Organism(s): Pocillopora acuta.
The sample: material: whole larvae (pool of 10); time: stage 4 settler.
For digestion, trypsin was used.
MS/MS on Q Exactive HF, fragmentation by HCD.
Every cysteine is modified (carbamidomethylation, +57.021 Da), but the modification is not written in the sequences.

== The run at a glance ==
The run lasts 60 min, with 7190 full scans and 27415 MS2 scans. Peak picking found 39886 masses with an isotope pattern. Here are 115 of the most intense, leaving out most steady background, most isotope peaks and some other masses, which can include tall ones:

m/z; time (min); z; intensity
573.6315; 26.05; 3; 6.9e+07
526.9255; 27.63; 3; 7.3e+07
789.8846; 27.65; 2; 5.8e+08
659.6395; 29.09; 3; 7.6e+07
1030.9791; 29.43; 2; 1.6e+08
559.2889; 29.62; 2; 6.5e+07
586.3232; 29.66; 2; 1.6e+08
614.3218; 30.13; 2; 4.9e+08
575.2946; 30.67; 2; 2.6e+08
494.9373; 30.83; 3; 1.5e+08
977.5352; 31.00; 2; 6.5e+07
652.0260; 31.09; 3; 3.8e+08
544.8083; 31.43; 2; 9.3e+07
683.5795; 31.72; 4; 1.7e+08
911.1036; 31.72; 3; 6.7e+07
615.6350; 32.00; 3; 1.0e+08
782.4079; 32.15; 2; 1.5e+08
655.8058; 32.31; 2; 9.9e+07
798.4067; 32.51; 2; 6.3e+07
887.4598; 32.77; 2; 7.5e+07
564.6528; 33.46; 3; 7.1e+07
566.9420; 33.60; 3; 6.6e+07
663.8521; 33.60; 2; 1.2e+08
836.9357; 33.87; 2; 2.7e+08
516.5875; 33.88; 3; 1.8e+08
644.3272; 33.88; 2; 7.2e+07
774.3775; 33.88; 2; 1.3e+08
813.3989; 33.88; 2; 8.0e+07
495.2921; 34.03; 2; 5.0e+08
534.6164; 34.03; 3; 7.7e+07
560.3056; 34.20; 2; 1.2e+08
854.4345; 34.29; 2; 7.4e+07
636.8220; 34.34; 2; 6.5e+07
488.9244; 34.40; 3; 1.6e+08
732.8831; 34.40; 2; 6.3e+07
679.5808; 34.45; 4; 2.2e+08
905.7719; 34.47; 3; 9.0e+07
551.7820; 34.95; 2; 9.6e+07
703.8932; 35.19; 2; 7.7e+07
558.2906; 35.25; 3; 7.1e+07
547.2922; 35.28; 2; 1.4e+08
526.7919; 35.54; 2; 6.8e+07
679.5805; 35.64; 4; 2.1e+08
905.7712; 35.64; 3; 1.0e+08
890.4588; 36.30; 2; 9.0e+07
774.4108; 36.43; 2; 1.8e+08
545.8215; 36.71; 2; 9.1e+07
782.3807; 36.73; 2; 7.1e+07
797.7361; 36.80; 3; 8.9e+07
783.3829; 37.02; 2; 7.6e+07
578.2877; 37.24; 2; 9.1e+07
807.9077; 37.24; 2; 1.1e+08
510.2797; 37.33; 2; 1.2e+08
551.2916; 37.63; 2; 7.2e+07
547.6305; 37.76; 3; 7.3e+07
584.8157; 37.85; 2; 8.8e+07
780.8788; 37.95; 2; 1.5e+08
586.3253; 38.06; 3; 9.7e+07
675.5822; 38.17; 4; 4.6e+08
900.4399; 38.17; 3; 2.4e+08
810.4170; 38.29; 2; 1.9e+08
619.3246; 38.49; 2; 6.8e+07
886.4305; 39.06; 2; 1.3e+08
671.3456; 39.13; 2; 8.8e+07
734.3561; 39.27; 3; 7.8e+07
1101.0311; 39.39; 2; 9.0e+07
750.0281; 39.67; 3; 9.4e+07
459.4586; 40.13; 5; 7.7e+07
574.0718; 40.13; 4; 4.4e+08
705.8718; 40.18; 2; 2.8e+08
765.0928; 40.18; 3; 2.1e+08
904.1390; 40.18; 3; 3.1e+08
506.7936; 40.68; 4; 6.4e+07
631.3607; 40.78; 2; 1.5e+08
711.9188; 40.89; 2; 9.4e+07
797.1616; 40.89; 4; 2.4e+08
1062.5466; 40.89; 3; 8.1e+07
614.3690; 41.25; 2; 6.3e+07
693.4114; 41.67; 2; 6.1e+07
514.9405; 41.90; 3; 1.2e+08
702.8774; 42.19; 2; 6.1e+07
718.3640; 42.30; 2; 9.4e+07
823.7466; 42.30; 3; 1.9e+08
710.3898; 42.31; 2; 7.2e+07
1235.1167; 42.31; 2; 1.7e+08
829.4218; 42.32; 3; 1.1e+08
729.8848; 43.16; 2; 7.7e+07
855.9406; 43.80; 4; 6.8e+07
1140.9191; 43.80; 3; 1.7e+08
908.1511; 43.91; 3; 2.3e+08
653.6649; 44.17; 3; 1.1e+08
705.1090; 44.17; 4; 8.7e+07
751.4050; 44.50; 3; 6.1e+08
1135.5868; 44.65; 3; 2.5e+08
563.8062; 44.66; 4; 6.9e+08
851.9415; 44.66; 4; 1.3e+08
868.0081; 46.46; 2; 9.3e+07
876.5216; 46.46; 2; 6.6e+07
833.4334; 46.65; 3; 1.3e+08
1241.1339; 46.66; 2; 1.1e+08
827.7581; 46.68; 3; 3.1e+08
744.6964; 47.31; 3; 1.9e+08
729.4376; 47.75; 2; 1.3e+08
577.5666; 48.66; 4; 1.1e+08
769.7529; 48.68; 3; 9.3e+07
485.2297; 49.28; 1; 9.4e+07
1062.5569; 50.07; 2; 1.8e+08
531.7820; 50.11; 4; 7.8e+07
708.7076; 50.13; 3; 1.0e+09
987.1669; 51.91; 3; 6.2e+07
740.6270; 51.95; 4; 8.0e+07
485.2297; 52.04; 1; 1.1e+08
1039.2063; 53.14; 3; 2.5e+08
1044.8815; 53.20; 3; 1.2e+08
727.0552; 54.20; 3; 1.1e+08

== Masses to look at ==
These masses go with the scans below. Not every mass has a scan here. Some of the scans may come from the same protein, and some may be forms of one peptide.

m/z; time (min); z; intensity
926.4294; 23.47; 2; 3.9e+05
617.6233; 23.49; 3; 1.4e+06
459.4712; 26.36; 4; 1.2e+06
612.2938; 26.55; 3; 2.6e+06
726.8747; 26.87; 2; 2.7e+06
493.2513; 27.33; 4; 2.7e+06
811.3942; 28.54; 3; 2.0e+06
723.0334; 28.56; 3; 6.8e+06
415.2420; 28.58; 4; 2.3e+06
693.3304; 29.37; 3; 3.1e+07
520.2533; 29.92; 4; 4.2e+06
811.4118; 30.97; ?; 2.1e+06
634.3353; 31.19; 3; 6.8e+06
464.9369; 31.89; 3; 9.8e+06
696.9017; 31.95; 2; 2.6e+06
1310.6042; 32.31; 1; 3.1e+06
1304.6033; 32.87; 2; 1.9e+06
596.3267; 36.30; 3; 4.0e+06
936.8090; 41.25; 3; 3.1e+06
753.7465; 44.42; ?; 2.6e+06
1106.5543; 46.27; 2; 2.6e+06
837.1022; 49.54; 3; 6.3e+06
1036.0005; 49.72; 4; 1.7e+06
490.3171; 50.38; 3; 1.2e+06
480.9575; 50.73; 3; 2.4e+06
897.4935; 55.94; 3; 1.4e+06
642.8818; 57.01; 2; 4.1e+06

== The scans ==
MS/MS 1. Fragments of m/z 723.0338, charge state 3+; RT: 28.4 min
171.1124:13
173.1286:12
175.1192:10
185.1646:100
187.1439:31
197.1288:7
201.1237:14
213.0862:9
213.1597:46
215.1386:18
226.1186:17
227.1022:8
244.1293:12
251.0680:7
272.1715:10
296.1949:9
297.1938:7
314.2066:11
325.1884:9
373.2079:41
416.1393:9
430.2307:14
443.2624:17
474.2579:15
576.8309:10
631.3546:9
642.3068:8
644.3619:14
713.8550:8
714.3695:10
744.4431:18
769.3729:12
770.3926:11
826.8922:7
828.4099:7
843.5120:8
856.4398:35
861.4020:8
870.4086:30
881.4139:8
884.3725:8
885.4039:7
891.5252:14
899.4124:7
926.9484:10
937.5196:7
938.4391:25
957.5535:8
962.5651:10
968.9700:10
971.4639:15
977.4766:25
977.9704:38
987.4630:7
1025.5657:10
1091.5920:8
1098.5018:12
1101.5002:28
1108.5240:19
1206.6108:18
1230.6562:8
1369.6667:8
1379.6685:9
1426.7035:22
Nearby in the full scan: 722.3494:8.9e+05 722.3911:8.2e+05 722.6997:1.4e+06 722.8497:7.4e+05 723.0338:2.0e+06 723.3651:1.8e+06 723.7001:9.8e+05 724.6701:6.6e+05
Proposed peptides:
1. IVANDDLGYDEASSDTLLKK	high, 90%
From: Spectrin beta chain (PMEA_00014507, A0AAU9X0S5, Pocillopora meandrina)
What each peak is:
185.16,a2
213.16,b2
416.14,ANDD internal
713.86,y13++
770.39,y14++
891.53,y8
962.57,y9
968.97,y18-H2O++
977.97,y18++
1091.59,y10
1206.61,y11
1369.67,y12
1426.70,y13
Probable co-eluting peptide: VITLSDSAGTIHDPDGITPEK [z=3] - b3 314.21, y3 373.21, y4 474.26, y6 644.36, y8 856.44, y9 971.46, y10 1108.52, y13 1379.67

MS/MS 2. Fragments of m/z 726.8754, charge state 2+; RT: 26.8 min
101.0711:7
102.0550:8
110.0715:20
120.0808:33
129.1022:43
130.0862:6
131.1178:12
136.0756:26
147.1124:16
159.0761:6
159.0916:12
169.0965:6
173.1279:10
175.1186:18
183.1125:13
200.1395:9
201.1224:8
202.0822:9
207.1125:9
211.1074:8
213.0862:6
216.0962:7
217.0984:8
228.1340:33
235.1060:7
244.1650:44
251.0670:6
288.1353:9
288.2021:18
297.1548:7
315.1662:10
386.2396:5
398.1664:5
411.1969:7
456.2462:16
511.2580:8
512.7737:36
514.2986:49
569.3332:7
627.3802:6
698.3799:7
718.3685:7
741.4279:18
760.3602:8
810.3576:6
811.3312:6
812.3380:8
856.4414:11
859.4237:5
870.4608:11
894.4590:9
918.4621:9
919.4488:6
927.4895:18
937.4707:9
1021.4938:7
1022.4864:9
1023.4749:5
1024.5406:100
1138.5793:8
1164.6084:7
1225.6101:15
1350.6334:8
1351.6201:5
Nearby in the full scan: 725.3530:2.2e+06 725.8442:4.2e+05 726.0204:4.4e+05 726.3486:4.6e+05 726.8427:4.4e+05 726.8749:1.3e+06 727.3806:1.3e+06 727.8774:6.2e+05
Proposed peptides:
1. VQSLKGSTEMSGTK	very low, 30%
2. WTNLEDVAGYRK at M+1	very low, 20%
What each peak is, assuming the first:
101.07,imm Q
102.06,imm E
129.10,y1-H2O
130.09,y1-NH3
147.11,y1
200.14,a2
211.11,b2-NH3
228.13,b2
297.15,b3-H2O
315.17,b3
1138.58,y11
1225.61,y12

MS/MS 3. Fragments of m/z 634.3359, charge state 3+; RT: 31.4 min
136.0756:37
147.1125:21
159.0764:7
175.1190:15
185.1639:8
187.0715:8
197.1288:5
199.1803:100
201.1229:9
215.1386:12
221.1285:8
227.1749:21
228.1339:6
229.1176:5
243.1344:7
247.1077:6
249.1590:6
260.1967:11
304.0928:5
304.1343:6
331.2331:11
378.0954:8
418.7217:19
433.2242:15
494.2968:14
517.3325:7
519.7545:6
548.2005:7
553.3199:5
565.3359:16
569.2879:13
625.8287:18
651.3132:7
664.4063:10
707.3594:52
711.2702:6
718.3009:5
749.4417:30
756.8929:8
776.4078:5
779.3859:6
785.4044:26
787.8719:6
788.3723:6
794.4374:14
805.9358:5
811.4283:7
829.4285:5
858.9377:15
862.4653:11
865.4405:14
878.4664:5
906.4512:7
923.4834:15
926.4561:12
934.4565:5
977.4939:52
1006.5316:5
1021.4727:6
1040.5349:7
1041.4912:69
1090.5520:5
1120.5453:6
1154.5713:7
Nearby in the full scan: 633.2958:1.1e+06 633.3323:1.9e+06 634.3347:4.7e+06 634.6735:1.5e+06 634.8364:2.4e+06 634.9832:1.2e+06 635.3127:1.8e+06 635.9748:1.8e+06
Proposed peptides:
1. HKIIEEDIENYASVIK	high, 90%
From: Spectrin beta chain (PMEA_00014507, A0AAU9X0S5, Pocillopora meandrina)
What each peak is:
136.08,imm Y
147.11,y1
215.14,y4-NH3++
260.20,y2
433.22,b7++
517.33,y5
794.44,y7
865.44,b7
906.45,y8-NH3
923.48,y8

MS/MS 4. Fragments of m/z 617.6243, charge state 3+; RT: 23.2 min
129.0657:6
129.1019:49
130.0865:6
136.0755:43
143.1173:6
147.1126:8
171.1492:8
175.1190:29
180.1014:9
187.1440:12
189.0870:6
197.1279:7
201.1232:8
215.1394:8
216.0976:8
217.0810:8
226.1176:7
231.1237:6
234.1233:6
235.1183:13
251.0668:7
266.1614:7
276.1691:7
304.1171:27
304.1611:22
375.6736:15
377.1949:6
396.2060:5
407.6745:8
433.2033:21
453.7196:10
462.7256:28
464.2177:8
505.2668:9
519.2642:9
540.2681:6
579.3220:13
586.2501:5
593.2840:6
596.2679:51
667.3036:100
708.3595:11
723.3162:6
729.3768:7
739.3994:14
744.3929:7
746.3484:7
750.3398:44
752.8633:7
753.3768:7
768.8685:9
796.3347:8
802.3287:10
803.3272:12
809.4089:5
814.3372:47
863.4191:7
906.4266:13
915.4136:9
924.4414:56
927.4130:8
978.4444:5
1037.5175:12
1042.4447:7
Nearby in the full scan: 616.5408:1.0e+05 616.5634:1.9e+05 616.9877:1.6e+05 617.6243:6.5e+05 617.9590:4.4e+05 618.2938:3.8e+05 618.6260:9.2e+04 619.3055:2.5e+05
Proposed peptides:
1. KHEAIETDIM(+15.99)AYEER	very high, 99%
From: Spectrin beta chain (PMEA_00014507, A0AAU9X0S5, Pocillopora meandrina)
What each peak is:
136.08,imm Y
175.12,y1
189.09,TD-CO internal
217.08,TD internal
266.16,b2
304.16,y2
375.67,y6-CH4SO++
377.19,b3-H2O
396.21,b7-H2O++
407.67,y6++
433.20,y3
453.72,b8-H2O++
462.73,b8++
464.22,y7++
519.26,b9++
579.32,b5
596.27,y4
667.30,y5
708.36,b6
750.34,y6-CH4SO
796.33,y6-H2O
809.41,b7
814.34,y6
863.42,y7-CH4SO
906.43,b8-H2O
924.44,b8
927.41,y7
978.44,y8-CH4SO
1037.52,b9
1042.44,y8

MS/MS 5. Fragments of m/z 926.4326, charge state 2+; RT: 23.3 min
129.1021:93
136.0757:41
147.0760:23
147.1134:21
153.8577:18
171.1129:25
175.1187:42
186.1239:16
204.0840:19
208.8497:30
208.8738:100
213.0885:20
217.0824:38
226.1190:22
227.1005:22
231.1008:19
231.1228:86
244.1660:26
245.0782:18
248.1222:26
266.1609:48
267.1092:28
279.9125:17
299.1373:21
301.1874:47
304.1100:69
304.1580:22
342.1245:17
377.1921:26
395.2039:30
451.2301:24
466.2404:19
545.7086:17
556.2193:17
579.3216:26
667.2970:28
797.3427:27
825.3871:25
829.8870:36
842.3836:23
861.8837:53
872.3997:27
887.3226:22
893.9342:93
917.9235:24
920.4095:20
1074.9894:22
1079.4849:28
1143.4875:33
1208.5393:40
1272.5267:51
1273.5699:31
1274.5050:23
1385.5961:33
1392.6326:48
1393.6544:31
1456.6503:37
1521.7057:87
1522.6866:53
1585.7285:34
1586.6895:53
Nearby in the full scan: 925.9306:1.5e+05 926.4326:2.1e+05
Proposed peptides:
1. KHEAIETDIM(+15.99)AYEER at M+1	very high, 99%
From: Spectrin beta chain (PMEA_00014507, A0AAU9X0S5, Pocillopora meandrina)
What each peak is:
136.08,imm Y
175.12,y1
266.16,b2
304.16,y2
377.19,b3-H2O
395.20,b3
451.23,HEAI internal
466.24,b4
579.32,b5
667.30,y5
829.89,b14-H2O++
861.88,y14++
893.93,p-CH4SO++
1143.49,y9
1208.54,y10-CH4SO
1272.53,y10
1456.65,y12
1521.71,y13-CH4SO
1585.73,y13

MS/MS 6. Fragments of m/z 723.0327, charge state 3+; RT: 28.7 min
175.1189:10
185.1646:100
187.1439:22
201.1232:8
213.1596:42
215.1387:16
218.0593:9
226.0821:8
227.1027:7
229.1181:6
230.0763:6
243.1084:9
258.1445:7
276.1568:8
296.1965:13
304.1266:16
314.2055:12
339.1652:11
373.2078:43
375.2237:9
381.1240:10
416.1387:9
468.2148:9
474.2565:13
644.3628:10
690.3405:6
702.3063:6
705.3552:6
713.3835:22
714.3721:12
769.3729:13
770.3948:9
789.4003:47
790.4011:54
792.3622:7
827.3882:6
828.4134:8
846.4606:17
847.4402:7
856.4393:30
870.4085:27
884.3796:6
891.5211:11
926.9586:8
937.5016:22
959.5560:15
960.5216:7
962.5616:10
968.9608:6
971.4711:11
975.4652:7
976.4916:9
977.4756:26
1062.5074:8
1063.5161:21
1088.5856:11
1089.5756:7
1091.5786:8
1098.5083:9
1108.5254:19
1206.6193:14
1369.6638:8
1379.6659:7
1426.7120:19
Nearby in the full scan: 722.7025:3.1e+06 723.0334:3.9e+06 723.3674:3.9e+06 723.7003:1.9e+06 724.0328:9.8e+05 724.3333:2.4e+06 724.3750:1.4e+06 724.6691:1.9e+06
Same precursor as scan 1 and at about the same time. Shared peaks include scan 1's b2, y8, y9, y10, y11, y12, y13 and y14++.
Proposed peptides:
1. IVANDDLGYDEASSDTLLKK	high, 90%
From: Spectrin beta chain (PMEA_00014507, A0AAU9X0S5, Pocillopora meandrina)
What each peak is:
185.16,a2
213.16,b2
416.14,ANDD internal
705.36,y13-NH3++
770.39,y14++
891.52,y8
962.56,y9
968.96,y18-H2O++
1091.58,y10
1206.62,y11
1369.66,y12
1426.71,y13
Probable co-eluting peptide: VITLSDSAGTIHDPDGITPEK [z=3] - y2 276.16, b3 314.21, y3 373.21, y4 474.26, y6 644.36, y8 856.44, y9 971.47, y10 1108.53

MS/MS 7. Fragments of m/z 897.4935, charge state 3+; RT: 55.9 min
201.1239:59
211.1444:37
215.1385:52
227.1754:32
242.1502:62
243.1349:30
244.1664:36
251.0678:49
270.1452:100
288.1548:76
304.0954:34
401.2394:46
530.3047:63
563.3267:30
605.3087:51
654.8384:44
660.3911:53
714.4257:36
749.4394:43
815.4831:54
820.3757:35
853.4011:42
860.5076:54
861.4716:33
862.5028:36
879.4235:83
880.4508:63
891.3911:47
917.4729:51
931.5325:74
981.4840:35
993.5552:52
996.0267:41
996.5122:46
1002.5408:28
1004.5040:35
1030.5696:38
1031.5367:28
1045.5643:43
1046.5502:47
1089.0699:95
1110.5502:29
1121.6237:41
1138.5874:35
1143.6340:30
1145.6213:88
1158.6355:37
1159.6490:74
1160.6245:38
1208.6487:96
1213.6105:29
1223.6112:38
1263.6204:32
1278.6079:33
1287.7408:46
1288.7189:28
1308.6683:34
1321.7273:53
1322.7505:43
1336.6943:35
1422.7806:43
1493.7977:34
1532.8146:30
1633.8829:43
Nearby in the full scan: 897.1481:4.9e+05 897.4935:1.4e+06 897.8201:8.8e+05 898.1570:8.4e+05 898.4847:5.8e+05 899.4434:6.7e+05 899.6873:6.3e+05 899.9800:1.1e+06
Proposed peptides:
1. SSLLLSVEEVTNMKDLATVMILQR	high, 90%
From: Spectrin beta chain (PMEA_00014507, A0AAU9X0S5, Pocillopora meandrina)
What each peak is:
270.15,b3-H2O
288.15,b3
401.24,b4
660.39,y5
860.51,y7
880.45,b16++
931.53,y8
996.03,y17++
1045.56,y18++
1089.07,y19++
1145.62,y20++
1158.64,b11
1159.65,y10
1287.74,y11
1532.81,y13
1633.88,y14

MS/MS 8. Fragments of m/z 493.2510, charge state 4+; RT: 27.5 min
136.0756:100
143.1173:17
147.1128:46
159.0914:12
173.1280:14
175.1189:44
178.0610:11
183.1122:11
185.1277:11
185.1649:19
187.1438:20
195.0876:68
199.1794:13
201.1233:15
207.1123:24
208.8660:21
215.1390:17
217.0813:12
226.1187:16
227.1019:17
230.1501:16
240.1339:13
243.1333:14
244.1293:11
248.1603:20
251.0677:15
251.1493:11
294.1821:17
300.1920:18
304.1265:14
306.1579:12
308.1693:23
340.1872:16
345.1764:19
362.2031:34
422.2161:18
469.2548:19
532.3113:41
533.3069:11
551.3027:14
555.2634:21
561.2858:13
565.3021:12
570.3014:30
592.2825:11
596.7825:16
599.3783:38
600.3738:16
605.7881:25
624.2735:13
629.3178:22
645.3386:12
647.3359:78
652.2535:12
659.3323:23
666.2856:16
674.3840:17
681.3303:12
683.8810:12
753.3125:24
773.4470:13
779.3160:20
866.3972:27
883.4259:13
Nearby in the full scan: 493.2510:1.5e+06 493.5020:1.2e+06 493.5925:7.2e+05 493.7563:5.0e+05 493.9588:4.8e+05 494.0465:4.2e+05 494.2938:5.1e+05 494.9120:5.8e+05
Proposed peptides:
1. GHINSDEIKDTIDGLNTK	very high, 99%
From: Spectrin beta chain (PMEA_00014507, A0AAU9X0S5, Pocillopora meandrina)
What each peak is:
147.11,y1
195.09,b2
230.15,y2-H2O
248.16,y2
304.13,b6-NH3++
308.17,b3
345.18,y3-NH3
362.20,y3
422.22,b4
532.31,y5
555.26,b10++
596.78,b11-H2O++
605.79,b11++
624.27,b6
647.34,y6
753.31,b7
866.40,b8

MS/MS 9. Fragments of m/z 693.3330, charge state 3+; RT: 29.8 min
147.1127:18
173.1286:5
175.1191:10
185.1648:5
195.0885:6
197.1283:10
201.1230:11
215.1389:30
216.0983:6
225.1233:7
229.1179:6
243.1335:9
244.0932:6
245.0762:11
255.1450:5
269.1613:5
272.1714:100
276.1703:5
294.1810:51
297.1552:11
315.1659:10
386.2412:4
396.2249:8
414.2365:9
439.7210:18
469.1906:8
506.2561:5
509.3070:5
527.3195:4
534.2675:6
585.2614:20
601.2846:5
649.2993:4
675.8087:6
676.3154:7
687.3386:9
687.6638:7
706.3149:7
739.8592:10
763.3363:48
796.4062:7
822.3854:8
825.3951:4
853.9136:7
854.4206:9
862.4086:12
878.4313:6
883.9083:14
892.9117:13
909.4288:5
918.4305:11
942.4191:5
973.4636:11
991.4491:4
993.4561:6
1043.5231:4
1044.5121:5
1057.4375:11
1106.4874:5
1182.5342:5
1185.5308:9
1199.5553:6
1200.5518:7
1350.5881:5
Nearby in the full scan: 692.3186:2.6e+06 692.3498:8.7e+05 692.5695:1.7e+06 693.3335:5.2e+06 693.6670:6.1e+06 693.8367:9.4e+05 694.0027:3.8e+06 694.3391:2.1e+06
Proposed peptides:
1. ELEDLKDEIDSREPDFK	very high, 99%
From: Spectrin beta chain (PMEA_00014507, A0AAU9X0S5, Pocillopora meandrina)
What each peak is:
147.11,y1
215.14,a2
225.12,b2-H2O
243.13,b2
276.17,y2-H2O
294.18,y2
439.72,y7++
469.19,b4-H2O
506.26,y4
534.27,b9-H2O++
675.81,y11++
676.32,y11++ iso1
687.34,p-H2O+++
687.66,p-NH3+++
739.86,y12++
796.41,y13++
825.40,b7-H2O
853.91,y14++
854.42,y14++ iso1
878.43,y7
883.91,b15-H2O++
892.91,b15++
909.43,y15-H2O++
918.43,y15++
993.46,y8
1182.53,b10-H2O
1200.55,b10

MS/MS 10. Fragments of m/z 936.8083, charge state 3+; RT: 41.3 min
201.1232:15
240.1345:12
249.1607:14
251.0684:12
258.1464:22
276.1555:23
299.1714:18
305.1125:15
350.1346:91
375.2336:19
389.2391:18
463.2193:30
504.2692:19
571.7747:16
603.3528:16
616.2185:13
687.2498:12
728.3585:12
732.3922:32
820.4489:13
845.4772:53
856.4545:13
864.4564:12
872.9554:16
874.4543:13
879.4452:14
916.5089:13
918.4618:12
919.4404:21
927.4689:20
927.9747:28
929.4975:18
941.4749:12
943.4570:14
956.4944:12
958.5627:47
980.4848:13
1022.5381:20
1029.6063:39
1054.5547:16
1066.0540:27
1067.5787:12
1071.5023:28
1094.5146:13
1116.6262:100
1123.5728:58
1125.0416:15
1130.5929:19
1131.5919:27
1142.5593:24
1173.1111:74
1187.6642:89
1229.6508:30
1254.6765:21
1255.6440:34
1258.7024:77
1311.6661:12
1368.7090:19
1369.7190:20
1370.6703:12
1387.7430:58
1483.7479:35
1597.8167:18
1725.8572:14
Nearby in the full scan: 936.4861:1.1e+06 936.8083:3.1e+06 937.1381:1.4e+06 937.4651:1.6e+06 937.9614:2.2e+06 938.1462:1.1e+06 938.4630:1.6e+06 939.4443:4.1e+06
Proposed peptides:
1. DAYIVDSWINEKEDRLEAALTVEK at M+1	high, 90%
From: Spectrin beta chain (PMEA_00014507, A0AAU9X0S5, Pocillopora meandrina)
What each peak is:
258.15,y2-H2O
276.16,y2
350.13,b3
463.22,b4
872.96,y15++
874.45,y22+++
929.50,y16++
1022.54,y17++
1066.05,y18++
1123.57,y19++
1173.11,y20++
1229.65,y21++

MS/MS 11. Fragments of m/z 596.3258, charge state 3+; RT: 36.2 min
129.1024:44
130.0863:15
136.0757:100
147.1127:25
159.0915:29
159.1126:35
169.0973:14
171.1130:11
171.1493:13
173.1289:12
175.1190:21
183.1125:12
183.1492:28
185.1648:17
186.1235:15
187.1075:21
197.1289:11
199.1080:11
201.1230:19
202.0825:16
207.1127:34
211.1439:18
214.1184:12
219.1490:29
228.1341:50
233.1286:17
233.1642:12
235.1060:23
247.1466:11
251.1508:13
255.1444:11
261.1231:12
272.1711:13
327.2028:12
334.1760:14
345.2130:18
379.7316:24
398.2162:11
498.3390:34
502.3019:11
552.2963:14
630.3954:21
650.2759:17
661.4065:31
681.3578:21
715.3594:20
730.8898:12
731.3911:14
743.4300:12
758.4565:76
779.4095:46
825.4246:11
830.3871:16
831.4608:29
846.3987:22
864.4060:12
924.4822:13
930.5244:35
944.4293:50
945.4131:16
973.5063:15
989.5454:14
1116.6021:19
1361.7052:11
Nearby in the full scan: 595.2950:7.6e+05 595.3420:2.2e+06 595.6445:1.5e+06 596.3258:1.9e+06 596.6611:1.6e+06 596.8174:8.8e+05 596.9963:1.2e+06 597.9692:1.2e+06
Proposed peptides:
1. INVVSSAWVDLKDNVK	high, 90%
From: Spectrin beta chain (PMEA_00014507, A0AAU9X0S5, Pocillopora meandrina)
What each peak is:
129.10,y1-H2O
130.09,y1-NH3
147.11,y1
159.09,imm W
228.13,b2
327.20,b3
681.36,y12++
730.89,y13++
731.39,y13++ iso1
831.46,y7
930.52,y8
1116.60,y9
1361.71,y12

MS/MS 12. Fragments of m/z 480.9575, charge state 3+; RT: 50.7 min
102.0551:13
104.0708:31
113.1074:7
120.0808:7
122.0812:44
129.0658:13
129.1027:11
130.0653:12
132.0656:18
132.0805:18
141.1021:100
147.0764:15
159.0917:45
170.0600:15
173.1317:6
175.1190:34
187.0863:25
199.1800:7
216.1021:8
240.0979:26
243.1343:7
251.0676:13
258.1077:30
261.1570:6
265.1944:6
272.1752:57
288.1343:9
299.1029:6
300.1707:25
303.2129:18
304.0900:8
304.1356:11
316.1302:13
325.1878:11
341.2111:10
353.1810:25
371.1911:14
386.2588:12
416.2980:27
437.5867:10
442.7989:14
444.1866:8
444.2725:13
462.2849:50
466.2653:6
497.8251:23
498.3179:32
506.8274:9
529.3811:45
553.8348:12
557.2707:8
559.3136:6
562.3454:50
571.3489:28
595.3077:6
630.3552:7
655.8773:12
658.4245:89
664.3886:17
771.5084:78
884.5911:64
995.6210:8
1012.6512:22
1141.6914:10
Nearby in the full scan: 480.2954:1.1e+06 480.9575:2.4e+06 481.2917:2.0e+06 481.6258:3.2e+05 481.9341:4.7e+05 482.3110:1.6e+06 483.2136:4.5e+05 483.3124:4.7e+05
Proposed peptides:
1. LWEQLLELLKR	very high, 99%
From: Spectrin beta chain (PMEA_00014507, A0AAU9X0S5, Pocillopora meandrina)
What each peak is:
102.06,imm E
159.09,imm W
175.12,y1
240.10,EQ-H2O internal
243.13,LE internal
258.11,EQ internal
265.19,y4++
272.18,a2
288.13,WE-CO internal
300.17,b2
303.21,y2
316.13,WE internal
353.18,EQL-H2O internal
371.19,EQL internal
386.26,y6++
416.30,y3
442.80,y7++
444.19,WEQ internal
497.83,y8-H2O++
498.32,y8-NH3++
506.83,y8++
529.38,y4
557.27,b4
562.35,y9-H2O++
571.35,y9++
655.88,y10-NH3++
658.42,y5
664.39,y10++
771.51,y6
884.59,y7
995.62,y8-NH3
1012.65,y8
1141.69,y9

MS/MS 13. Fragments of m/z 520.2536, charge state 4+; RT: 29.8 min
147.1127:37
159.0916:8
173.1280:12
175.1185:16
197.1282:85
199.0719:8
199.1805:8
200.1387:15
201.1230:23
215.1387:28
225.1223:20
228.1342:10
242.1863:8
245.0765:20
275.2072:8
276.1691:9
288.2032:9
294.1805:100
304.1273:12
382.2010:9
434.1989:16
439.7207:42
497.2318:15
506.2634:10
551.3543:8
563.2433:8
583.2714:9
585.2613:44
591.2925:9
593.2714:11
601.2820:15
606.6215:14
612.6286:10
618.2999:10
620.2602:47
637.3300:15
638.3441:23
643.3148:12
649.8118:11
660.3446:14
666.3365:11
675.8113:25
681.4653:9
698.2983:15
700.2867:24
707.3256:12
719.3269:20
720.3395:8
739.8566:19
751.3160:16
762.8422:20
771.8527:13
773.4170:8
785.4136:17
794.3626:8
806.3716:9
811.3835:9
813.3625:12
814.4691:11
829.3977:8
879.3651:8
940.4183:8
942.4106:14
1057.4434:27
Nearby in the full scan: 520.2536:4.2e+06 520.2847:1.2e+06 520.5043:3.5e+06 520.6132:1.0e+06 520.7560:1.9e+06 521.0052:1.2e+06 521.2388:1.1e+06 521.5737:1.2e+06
The same neutral mass as scan 9, at another charge and at about the same time. The peaks in common include scan 9's y1, y2, y4, y7++, y11++ and y12++.
Proposed peptides:
1. ELEDLKDEIDSREPDFK	very high, 99%
From: Spectrin beta chain (PMEA_00014507, A0AAU9X0S5, Pocillopora meandrina)
What each peak is:
147.11,y1
215.14,a2
225.12,b2-H2O
276.17,y2-H2O
294.18,y2
439.72,y7++
497.23,y8++
506.26,y4
612.63,y15+++
618.30,y10++
675.81,y11++
739.86,y12++

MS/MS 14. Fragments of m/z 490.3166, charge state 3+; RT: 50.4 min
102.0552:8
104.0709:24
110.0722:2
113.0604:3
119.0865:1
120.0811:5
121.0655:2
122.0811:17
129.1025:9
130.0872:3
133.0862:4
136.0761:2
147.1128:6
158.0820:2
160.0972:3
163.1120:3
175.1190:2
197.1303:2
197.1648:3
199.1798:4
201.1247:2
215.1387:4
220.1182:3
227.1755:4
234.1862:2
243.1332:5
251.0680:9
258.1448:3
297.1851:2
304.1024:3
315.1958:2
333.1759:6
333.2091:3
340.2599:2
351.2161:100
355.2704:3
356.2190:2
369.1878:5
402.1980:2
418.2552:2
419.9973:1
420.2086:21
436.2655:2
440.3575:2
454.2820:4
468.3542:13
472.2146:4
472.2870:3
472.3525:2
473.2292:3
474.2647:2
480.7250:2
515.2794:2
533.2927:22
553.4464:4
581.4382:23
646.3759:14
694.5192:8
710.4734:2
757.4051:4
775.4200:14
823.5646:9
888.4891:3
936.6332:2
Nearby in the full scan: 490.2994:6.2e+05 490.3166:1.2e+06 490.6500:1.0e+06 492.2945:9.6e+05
Proposed peptides:
1. KLILLLEILSGEK	very high, 99%
From: Spectrin beta chain (PMEA_00014507, A0AAU9X0S5, Pocillopora meandrina)
What each peak is:
102.06,imm E
129.10,y1-H2O
130.09,y1-NH3
147.11,y1
258.14,y2-H2O
333.18,y3
340.26,LIL internal
355.27,b3
356.22,LLE internal
402.20,y4-H2O
420.21,y4
440.36,a4
468.35,b4
515.28,y5-H2O
533.29,y5
553.45,a5
581.44,b5
646.38,y6
694.52,b6
757.41,y7-H2O
775.42,y7
823.56,b7

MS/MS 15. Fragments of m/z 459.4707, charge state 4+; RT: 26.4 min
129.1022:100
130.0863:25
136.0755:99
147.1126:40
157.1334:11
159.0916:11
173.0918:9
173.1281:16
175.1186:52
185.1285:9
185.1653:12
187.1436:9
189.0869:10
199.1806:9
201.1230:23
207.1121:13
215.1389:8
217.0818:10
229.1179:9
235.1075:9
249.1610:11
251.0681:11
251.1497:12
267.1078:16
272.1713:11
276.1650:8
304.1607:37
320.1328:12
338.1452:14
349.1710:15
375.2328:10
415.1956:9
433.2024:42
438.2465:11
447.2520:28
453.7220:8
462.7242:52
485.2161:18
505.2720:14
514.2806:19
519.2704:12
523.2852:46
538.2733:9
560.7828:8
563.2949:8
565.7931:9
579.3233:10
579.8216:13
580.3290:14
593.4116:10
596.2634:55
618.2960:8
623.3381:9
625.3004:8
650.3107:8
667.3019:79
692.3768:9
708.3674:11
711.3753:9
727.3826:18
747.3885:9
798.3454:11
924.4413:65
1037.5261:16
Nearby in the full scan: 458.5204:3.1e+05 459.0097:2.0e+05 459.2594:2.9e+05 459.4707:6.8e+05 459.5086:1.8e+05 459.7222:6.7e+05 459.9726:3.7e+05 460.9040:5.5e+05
Relative to scan 4, this peptide measures about 16.00 Da lighter. Shared peaks include that scan's b8++, b9, b9++, y1, y2, y3, y4 and y5. Shifted by that mass: that scan's y6 to 798.35.
Proposed peptides:
1. KHEAIETDIMAYEER	very high, 99%
From: Spectrin beta chain (PMEA_00014507, A0AAU9X0S5, Pocillopora meandrina)
What each peak is:
136.08,imm Y
157.13,AI-CO internal
175.12,y1
185.13,AI internal
189.09,TD-CO internal
201.12,DI-CO internal
207.11,AY-CO internal
217.08,TD internal
229.12,DI internal
235.11,AY internal
267.11,HE internal
304.16,y2
320.13,HEA-H2O internal
338.15,HEA internal
415.20,y3-H2O
433.20,y3
453.72,b8-H2O++
462.72,b8++
519.27,b9++
579.32,b5
596.26,y4
667.30,y5
708.37,b6
798.35,y6
924.44,b8
1037.53,b9

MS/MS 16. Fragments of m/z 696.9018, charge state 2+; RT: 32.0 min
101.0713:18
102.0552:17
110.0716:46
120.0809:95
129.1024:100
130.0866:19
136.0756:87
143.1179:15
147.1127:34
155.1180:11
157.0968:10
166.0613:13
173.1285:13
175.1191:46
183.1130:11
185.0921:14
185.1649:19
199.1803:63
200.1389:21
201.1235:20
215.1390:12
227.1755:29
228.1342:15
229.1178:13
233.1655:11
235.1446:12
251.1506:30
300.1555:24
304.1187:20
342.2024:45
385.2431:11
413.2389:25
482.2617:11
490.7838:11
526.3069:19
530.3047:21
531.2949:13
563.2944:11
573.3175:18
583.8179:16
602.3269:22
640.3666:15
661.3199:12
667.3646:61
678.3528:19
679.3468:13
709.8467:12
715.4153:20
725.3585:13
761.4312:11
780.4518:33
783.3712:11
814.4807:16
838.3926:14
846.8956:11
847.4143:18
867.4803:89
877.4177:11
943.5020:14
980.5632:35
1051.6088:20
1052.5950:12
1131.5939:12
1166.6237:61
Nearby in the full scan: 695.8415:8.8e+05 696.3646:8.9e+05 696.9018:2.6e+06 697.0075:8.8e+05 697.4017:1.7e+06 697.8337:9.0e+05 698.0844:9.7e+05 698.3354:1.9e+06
Proposed peptides:
1. LLDALSLHQLNR	very high, 99%
From: Spectrin beta chain (PMEA_00014507, A0AAU9X0S5, Pocillopora meandrina)
What each peak is:
101.07,imm Q
110.07,imm H
175.12,y1
199.18,a2
227.18,b2
300.16,LDA internal
342.20,b3
385.24,a4
413.24,b4
490.78,y8++
526.31,y9++
530.30,y4
583.82,y10++
667.36,y5
780.45,y6
867.48,y7
980.56,y8
1051.61,y9
1166.62,y10

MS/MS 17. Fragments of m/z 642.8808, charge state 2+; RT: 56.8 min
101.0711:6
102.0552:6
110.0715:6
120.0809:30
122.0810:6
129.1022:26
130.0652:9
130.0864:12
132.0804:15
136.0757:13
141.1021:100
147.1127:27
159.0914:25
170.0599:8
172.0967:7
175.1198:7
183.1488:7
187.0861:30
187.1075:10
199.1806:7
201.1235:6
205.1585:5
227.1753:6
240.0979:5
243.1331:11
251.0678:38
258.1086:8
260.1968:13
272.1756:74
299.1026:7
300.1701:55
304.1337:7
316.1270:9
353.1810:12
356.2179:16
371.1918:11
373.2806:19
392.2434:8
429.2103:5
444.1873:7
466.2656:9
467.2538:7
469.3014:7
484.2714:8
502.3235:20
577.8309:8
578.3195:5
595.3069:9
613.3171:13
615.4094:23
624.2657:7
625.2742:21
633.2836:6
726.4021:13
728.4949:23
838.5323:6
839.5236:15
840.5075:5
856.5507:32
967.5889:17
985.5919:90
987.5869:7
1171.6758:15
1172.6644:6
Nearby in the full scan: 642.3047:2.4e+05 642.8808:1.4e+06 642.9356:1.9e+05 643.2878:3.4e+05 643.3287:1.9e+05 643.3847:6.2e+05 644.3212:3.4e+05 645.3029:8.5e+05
Compared with scan 12, the neutral mass is about 156.10 Da lighter. The peaks in common include scan 12's b2. Shifted by that mass: that scan's y2 to 147.11 (y1 here), y3 to 260.20 (y2 here), y4 to 373.28 (y3 here), y5 to 502.32 (y4 here), y6 to 615.41 (y5 here).
Proposed peptides:
1. LWEQLLELLK	very high, 99%
From: Spectrin beta chain (PMEA_00014507, A0AAU9X0S5, Pocillopora meandrina)
What each peak is:
101.07,imm Q
102.06,imm E
129.10,y1-H2O
130.09,y1-NH3
147.11,y1
159.09,imm W
199.18,LL-CO internal
227.18,LL internal
240.10,EQ-H2O internal
243.13,LE internal
258.11,EQ internal
260.20,y2
272.18,a2
300.17,b2
316.13,WE internal
353.18,EQL-H2O internal
356.22,LLE internal
371.19,EQL internal
373.28,y3
429.21,b3
444.19,WEQ internal
469.30,LLEL internal
502.32,y4
577.83,y9-NH3++
615.41,y5
728.49,y6
838.53,y7-H2O
839.52,y7-NH3
856.55,y7
967.59,y8-H2O
985.59,y8
1171.68,y9

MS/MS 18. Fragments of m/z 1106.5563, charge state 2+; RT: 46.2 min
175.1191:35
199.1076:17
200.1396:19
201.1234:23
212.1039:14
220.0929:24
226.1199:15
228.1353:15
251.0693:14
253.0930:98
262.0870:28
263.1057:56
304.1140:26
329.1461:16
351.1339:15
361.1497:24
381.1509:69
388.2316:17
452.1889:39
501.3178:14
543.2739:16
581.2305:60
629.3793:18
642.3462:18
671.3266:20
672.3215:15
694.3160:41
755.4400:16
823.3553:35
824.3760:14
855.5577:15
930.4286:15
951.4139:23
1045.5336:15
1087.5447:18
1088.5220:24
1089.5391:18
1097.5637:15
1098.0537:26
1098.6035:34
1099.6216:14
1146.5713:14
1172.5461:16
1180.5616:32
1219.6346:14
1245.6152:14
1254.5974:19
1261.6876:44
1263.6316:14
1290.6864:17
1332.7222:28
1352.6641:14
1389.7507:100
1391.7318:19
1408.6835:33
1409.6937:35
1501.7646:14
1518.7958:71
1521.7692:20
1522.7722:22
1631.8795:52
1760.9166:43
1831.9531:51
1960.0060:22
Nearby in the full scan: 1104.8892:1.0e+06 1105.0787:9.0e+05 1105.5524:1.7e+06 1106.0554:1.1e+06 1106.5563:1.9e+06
Proposed peptides:
1. DHQAELEGAYNELLQLAAAR	very high, 99%
From: Spectrin beta chain (PMEA_00014507, A0AAU9X0S5, Pocillopora meandrina)
What each peak is:
175.12,y1
253.09,b2
329.15,QAE internal
381.15,b3
388.23,y4
452.19,b4
501.32,y5
581.23,b5
629.38,y6
694.32,b6
823.36,b7
951.41,b9
1097.56,p-H2O++
1098.05,p-NH3++
1261.69,y11
1332.72,y12
1389.75,y13
1501.76,y14-NH3
1518.80,y14
1631.88,y15
1760.92,y16
1831.95,y17
1960.01,y18

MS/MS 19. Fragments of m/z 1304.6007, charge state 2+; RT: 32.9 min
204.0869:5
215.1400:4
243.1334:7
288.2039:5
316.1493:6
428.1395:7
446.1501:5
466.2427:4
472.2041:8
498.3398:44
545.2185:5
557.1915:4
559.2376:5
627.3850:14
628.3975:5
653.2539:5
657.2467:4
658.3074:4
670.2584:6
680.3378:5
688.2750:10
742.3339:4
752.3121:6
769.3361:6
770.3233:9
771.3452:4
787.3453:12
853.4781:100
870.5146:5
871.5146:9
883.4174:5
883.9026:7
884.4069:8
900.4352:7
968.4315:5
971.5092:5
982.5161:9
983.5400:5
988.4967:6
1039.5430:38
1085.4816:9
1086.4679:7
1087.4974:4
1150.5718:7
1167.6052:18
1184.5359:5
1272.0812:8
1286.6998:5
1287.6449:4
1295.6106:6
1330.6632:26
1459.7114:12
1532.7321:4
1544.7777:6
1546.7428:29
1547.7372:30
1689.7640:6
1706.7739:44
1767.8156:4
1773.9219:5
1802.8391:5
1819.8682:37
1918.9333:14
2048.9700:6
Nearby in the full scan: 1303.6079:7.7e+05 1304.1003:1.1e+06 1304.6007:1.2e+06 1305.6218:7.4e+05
Proposed peptides:
1. LENDSEVLCSEYQGEPEEPIIR at M+2	very high, 99%
From: Spectrin beta chain (PMEA_00014507, A0AAU9X0S5, Pocillopora meandrina)
What each peak is:
215.14,a2
243.13,b2
288.20,y2
316.15,SEV internal
446.15,ENDS internal
472.20,b4
498.34,y4
559.24,b5
627.39,y5
688.28,b6
769.34,b7-H2O
770.32,b7-NH3
787.35,b7
853.48,y7
883.42,b8-NH3
900.44,b8
982.52,y8
1039.54,y9
1150.57,y10-NH3
1167.61,y10
1330.66,y11
1459.71,y12
1546.74,y13
1547.74,y13 iso1
1689.76,y14-NH3
1706.77,y14
1802.84,y15-NH3
1819.87,y15
1918.93,y16

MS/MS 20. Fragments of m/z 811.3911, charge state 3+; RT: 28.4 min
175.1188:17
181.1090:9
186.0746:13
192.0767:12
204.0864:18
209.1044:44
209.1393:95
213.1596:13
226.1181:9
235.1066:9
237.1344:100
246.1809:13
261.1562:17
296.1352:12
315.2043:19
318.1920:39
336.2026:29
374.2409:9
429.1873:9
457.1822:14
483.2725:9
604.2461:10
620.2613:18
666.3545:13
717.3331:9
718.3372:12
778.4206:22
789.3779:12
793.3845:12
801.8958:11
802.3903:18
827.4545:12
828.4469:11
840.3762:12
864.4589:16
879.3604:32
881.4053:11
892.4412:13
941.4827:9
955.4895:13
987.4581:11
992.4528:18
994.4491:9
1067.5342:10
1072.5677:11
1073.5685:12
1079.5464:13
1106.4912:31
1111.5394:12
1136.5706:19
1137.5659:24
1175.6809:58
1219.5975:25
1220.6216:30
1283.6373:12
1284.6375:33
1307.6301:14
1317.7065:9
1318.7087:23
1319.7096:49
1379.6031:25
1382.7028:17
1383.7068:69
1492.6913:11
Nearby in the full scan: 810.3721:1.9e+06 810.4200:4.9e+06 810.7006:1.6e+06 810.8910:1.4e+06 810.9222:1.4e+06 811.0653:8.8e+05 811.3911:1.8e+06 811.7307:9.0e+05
Proposed peptides:
1. AHSLQSTDYGHDLNSAM(+15.99)VLLNK at M+2	very low, 35%
2. AHSLQSTDYGHDLN(+0.98)SAM(+15.99)VLLNK at M+1	very low, 15%
From: Spectrin beta chain (PMEA_00014507, A0AAU9X0S5, Pocillopora meandrina), if the peptide is right
What each peak is, assuming the first:
181.11,a2
209.10,b2
261.16,y2
296.14,b3
374.24,y3
840.38,b8
1079.55,y20-CH4SO++
1111.54,y20++

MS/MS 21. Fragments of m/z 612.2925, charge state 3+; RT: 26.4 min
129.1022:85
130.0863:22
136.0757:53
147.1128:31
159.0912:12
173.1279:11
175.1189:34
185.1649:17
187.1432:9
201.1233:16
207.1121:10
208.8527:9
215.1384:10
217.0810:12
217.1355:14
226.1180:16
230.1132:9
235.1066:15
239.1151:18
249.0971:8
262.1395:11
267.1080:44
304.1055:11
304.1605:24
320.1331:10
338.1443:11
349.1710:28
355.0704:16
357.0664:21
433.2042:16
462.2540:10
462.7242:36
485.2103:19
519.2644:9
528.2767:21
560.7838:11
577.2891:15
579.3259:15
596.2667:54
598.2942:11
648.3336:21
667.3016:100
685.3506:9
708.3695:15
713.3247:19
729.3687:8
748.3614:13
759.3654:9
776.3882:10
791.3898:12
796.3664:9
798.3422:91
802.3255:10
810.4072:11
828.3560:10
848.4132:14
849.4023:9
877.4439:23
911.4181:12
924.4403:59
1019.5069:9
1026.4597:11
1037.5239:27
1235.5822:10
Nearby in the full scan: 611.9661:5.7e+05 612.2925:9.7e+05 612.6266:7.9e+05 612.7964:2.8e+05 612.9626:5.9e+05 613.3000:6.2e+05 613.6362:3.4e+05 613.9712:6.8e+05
Same neutral mass as scan 15, at another charge and at about the same time. The peaks in common include that scan's b9, b9++, y1, y2, y3, y4, y5 and y6.
Proposed peptides:
1. KHEAIETDIMAYEER	very high, 99%
From: Spectrin beta chain (PMEA_00014507, A0AAU9X0S5, Pocillopora meandrina)
What each peak is:
136.08,imm Y
175.12,y1
207.11,AY-CO internal
217.08,TD internal
235.11,AY internal
304.16,y2
433.20,y3
462.72,b8++
519.26,b9++
579.33,b5
596.27,y4
667.30,y5
708.37,b6
798.34,y6
911.42,y7
924.44,b8
1019.51,b9-H2O
1026.46,y8
1037.52,b9
Probable co-eluting peptide: HEAFIDDKTQWISDK [z=3] - y1 147.11, y2 262.14, b2 267.11, b3 338.14, y3 349.17, y4 462.25, b4 485.21, b5 598.29, y5 648.33, b6 713.32, y6 776.39, b7 828.36, y7 877.44, y10 1235.58

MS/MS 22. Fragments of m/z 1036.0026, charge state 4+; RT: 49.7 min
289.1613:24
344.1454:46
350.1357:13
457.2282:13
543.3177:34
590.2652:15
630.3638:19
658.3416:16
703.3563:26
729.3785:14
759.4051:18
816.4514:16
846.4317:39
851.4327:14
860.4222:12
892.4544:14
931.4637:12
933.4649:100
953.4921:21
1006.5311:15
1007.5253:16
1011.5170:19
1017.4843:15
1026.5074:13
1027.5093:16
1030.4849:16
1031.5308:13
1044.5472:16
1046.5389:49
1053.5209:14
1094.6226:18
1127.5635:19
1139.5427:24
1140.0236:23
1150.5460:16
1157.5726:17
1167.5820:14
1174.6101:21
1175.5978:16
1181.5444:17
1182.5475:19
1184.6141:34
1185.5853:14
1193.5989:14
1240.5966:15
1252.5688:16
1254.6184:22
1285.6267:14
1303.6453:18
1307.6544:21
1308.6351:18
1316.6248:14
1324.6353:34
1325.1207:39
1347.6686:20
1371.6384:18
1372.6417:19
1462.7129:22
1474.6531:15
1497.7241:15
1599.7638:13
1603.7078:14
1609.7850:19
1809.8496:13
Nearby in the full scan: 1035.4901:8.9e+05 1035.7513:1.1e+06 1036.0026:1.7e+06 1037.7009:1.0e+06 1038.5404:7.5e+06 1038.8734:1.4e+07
Proposed peptides:
1. WIQDESDLQQQSLKEQLDNLETGWSDVHILWDNR at M+2	moderate, 75%
2. WIQDESDLQQQSLKEQLDN(+0.98)LETGWSDVHILWDNR at M+1	very low, 5%
From: Spectrin beta chain (PMEA_00014507, A0AAU9X0S5, Pocillopora meandrina), if the peptide is right
What each peak is, assuming the first:
289.16,y2
590.27,y4
703.36,y5
816.45,y6
953.49,y7
1026.51,b17-H2O++
1127.56,y28+++
1150.55,y9-NH3
1167.58,y9
1254.62,y10
1371.64,b11
1372.64,b11 iso1
1497.72,y12

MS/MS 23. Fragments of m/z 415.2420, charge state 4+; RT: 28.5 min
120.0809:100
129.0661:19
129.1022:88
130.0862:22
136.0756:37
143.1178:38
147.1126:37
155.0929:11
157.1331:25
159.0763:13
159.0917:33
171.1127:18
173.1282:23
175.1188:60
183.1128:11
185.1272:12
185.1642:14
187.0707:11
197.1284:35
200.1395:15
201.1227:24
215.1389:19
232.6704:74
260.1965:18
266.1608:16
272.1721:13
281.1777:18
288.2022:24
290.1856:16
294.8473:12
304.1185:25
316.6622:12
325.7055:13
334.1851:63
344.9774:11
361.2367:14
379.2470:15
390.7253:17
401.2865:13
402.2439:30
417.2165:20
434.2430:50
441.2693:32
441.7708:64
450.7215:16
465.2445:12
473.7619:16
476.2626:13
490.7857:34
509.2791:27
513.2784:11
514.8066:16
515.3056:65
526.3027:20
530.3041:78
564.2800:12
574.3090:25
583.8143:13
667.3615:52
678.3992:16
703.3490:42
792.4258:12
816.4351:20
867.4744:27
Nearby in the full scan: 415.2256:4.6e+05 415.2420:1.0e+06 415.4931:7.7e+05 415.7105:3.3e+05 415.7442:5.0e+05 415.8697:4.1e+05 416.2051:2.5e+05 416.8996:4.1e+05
Relative to scan 16, the neutral mass is about 265.15 Da heavier. Recurring here: that scan's y1, y4, y5, y7, y8++, y9++ and y10++. Moved by the same mass: that scan's b4 to 678.40 (b6 here).
Proposed peptides:
1. HKLLDALSLHQLNR	very high, 99%
From: Spectrin beta chain (PMEA_00014507, A0AAU9X0S5, Pocillopora meandrina)
What each peak is:
175.12,y1
266.16,b2
334.19,y5++
361.24,b3-H2O
379.25,b3
390.73,y6++
402.24,y3
434.24,y7++
490.79,y8++
513.28,y4-NH3
526.30,y9++
530.30,y4
583.81,y10++
667.36,y5
678.40,b6
867.47,y7

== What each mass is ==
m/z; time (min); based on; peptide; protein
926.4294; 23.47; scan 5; KHEAIETDIM(+15.99)AYEER at M+1; Spectrin beta chain (A0AAU9X0S5)
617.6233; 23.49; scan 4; KHEAIETDIM(+15.99)AYEER; Spectrin beta chain (A0AAU9X0S5)
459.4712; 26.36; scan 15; KHEAIETDIMAYEER; Spectrin beta chain (A0AAU9X0S5)
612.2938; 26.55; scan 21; KHEAIETDIMAYEER; Spectrin beta chain (A0AAU9X0S5)
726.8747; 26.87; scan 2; VQSLKGSTEMSGTK (only a guess); -
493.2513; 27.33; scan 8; GHINSDEIKDTIDGLNTK; Spectrin beta chain (A0AAU9X0S5)
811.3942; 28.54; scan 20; AHSLQSTDYGHDLNSAM(+15.99)VLLNK at M+2 (only a guess); Spectrin beta chain (A0AAU9X0S5), if the peptide is right
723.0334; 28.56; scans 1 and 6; IVANDDLGYDEASSDTLLKK; Spectrin beta chain (A0AAU9X0S5)
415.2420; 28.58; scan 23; HKLLDALSLHQLNR; Spectrin beta chain (A0AAU9X0S5)
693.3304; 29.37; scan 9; ELEDLKDEIDSREPDFK; Spectrin beta chain (A0AAU9X0S5)
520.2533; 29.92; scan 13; ELEDLKDEIDSREPDFK; Spectrin beta chain (A0AAU9X0S5)
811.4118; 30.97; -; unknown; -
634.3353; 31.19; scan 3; HKIIEEDIENYASVIK; Spectrin beta chain (A0AAU9X0S5)
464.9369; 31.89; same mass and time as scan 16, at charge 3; LLDALSLHQLNR; Spectrin beta chain (A0AAU9X0S5)
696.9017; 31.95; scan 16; LLDALSLHQLNR; Spectrin beta chain (A0AAU9X0S5)
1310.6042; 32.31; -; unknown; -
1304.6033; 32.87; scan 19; LENDSEVLCSEYQGEPEEPIIR at M+2; Spectrin beta chain (A0AAU9X0S5)
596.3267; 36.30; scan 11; INVVSSAWVDLKDNVK; Spectrin beta chain (A0AAU9X0S5)
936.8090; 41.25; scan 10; DAYIVDSWINEKEDRLEAALTVEK at M+1; Spectrin beta chain (A0AAU9X0S5)
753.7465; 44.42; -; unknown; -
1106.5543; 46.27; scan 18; DHQAELEGAYNELLQLAAAR; Spectrin beta chain (A0AAU9X0S5)
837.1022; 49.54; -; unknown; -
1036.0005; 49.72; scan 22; WIQDESDLQQQSLKEQLDNLETGWSDVHILWDNR at M+2 (uncertain); Spectrin beta chain (A0AAU9X0S5), if the peptide is right
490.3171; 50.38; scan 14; KLILLLEILSGEK; Spectrin beta chain (A0AAU9X0S5)
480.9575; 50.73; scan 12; LWEQLLELLKR; Spectrin beta chain (A0AAU9X0S5)
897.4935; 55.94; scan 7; SSLLLSVEEVTNMKDLATVMILQR; Spectrin beta chain (A0AAU9X0S5)
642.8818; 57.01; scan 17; LWEQLLELLK; Spectrin beta chain (A0AAU9X0S5)

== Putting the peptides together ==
- Scans 1, 3, 4, 5, 6, 7, 8, 9, 10, 11, 12, 13, 14, 15, 16, 17, 18, 19, 21 and 23: 15 peptides of Spectrin beta chain (PMEA_00014507, A0AAU9X0S5, Pocillopora meandrina). These scans cover residues 121-133, 496-510, 542-552, 646-665, 801-836, 878-915, 957-974, 1013-1036, 1055-1076, 1079-1094 and 1145-1161 of its 2393 residues. Scans 20 and 22 may belong here too.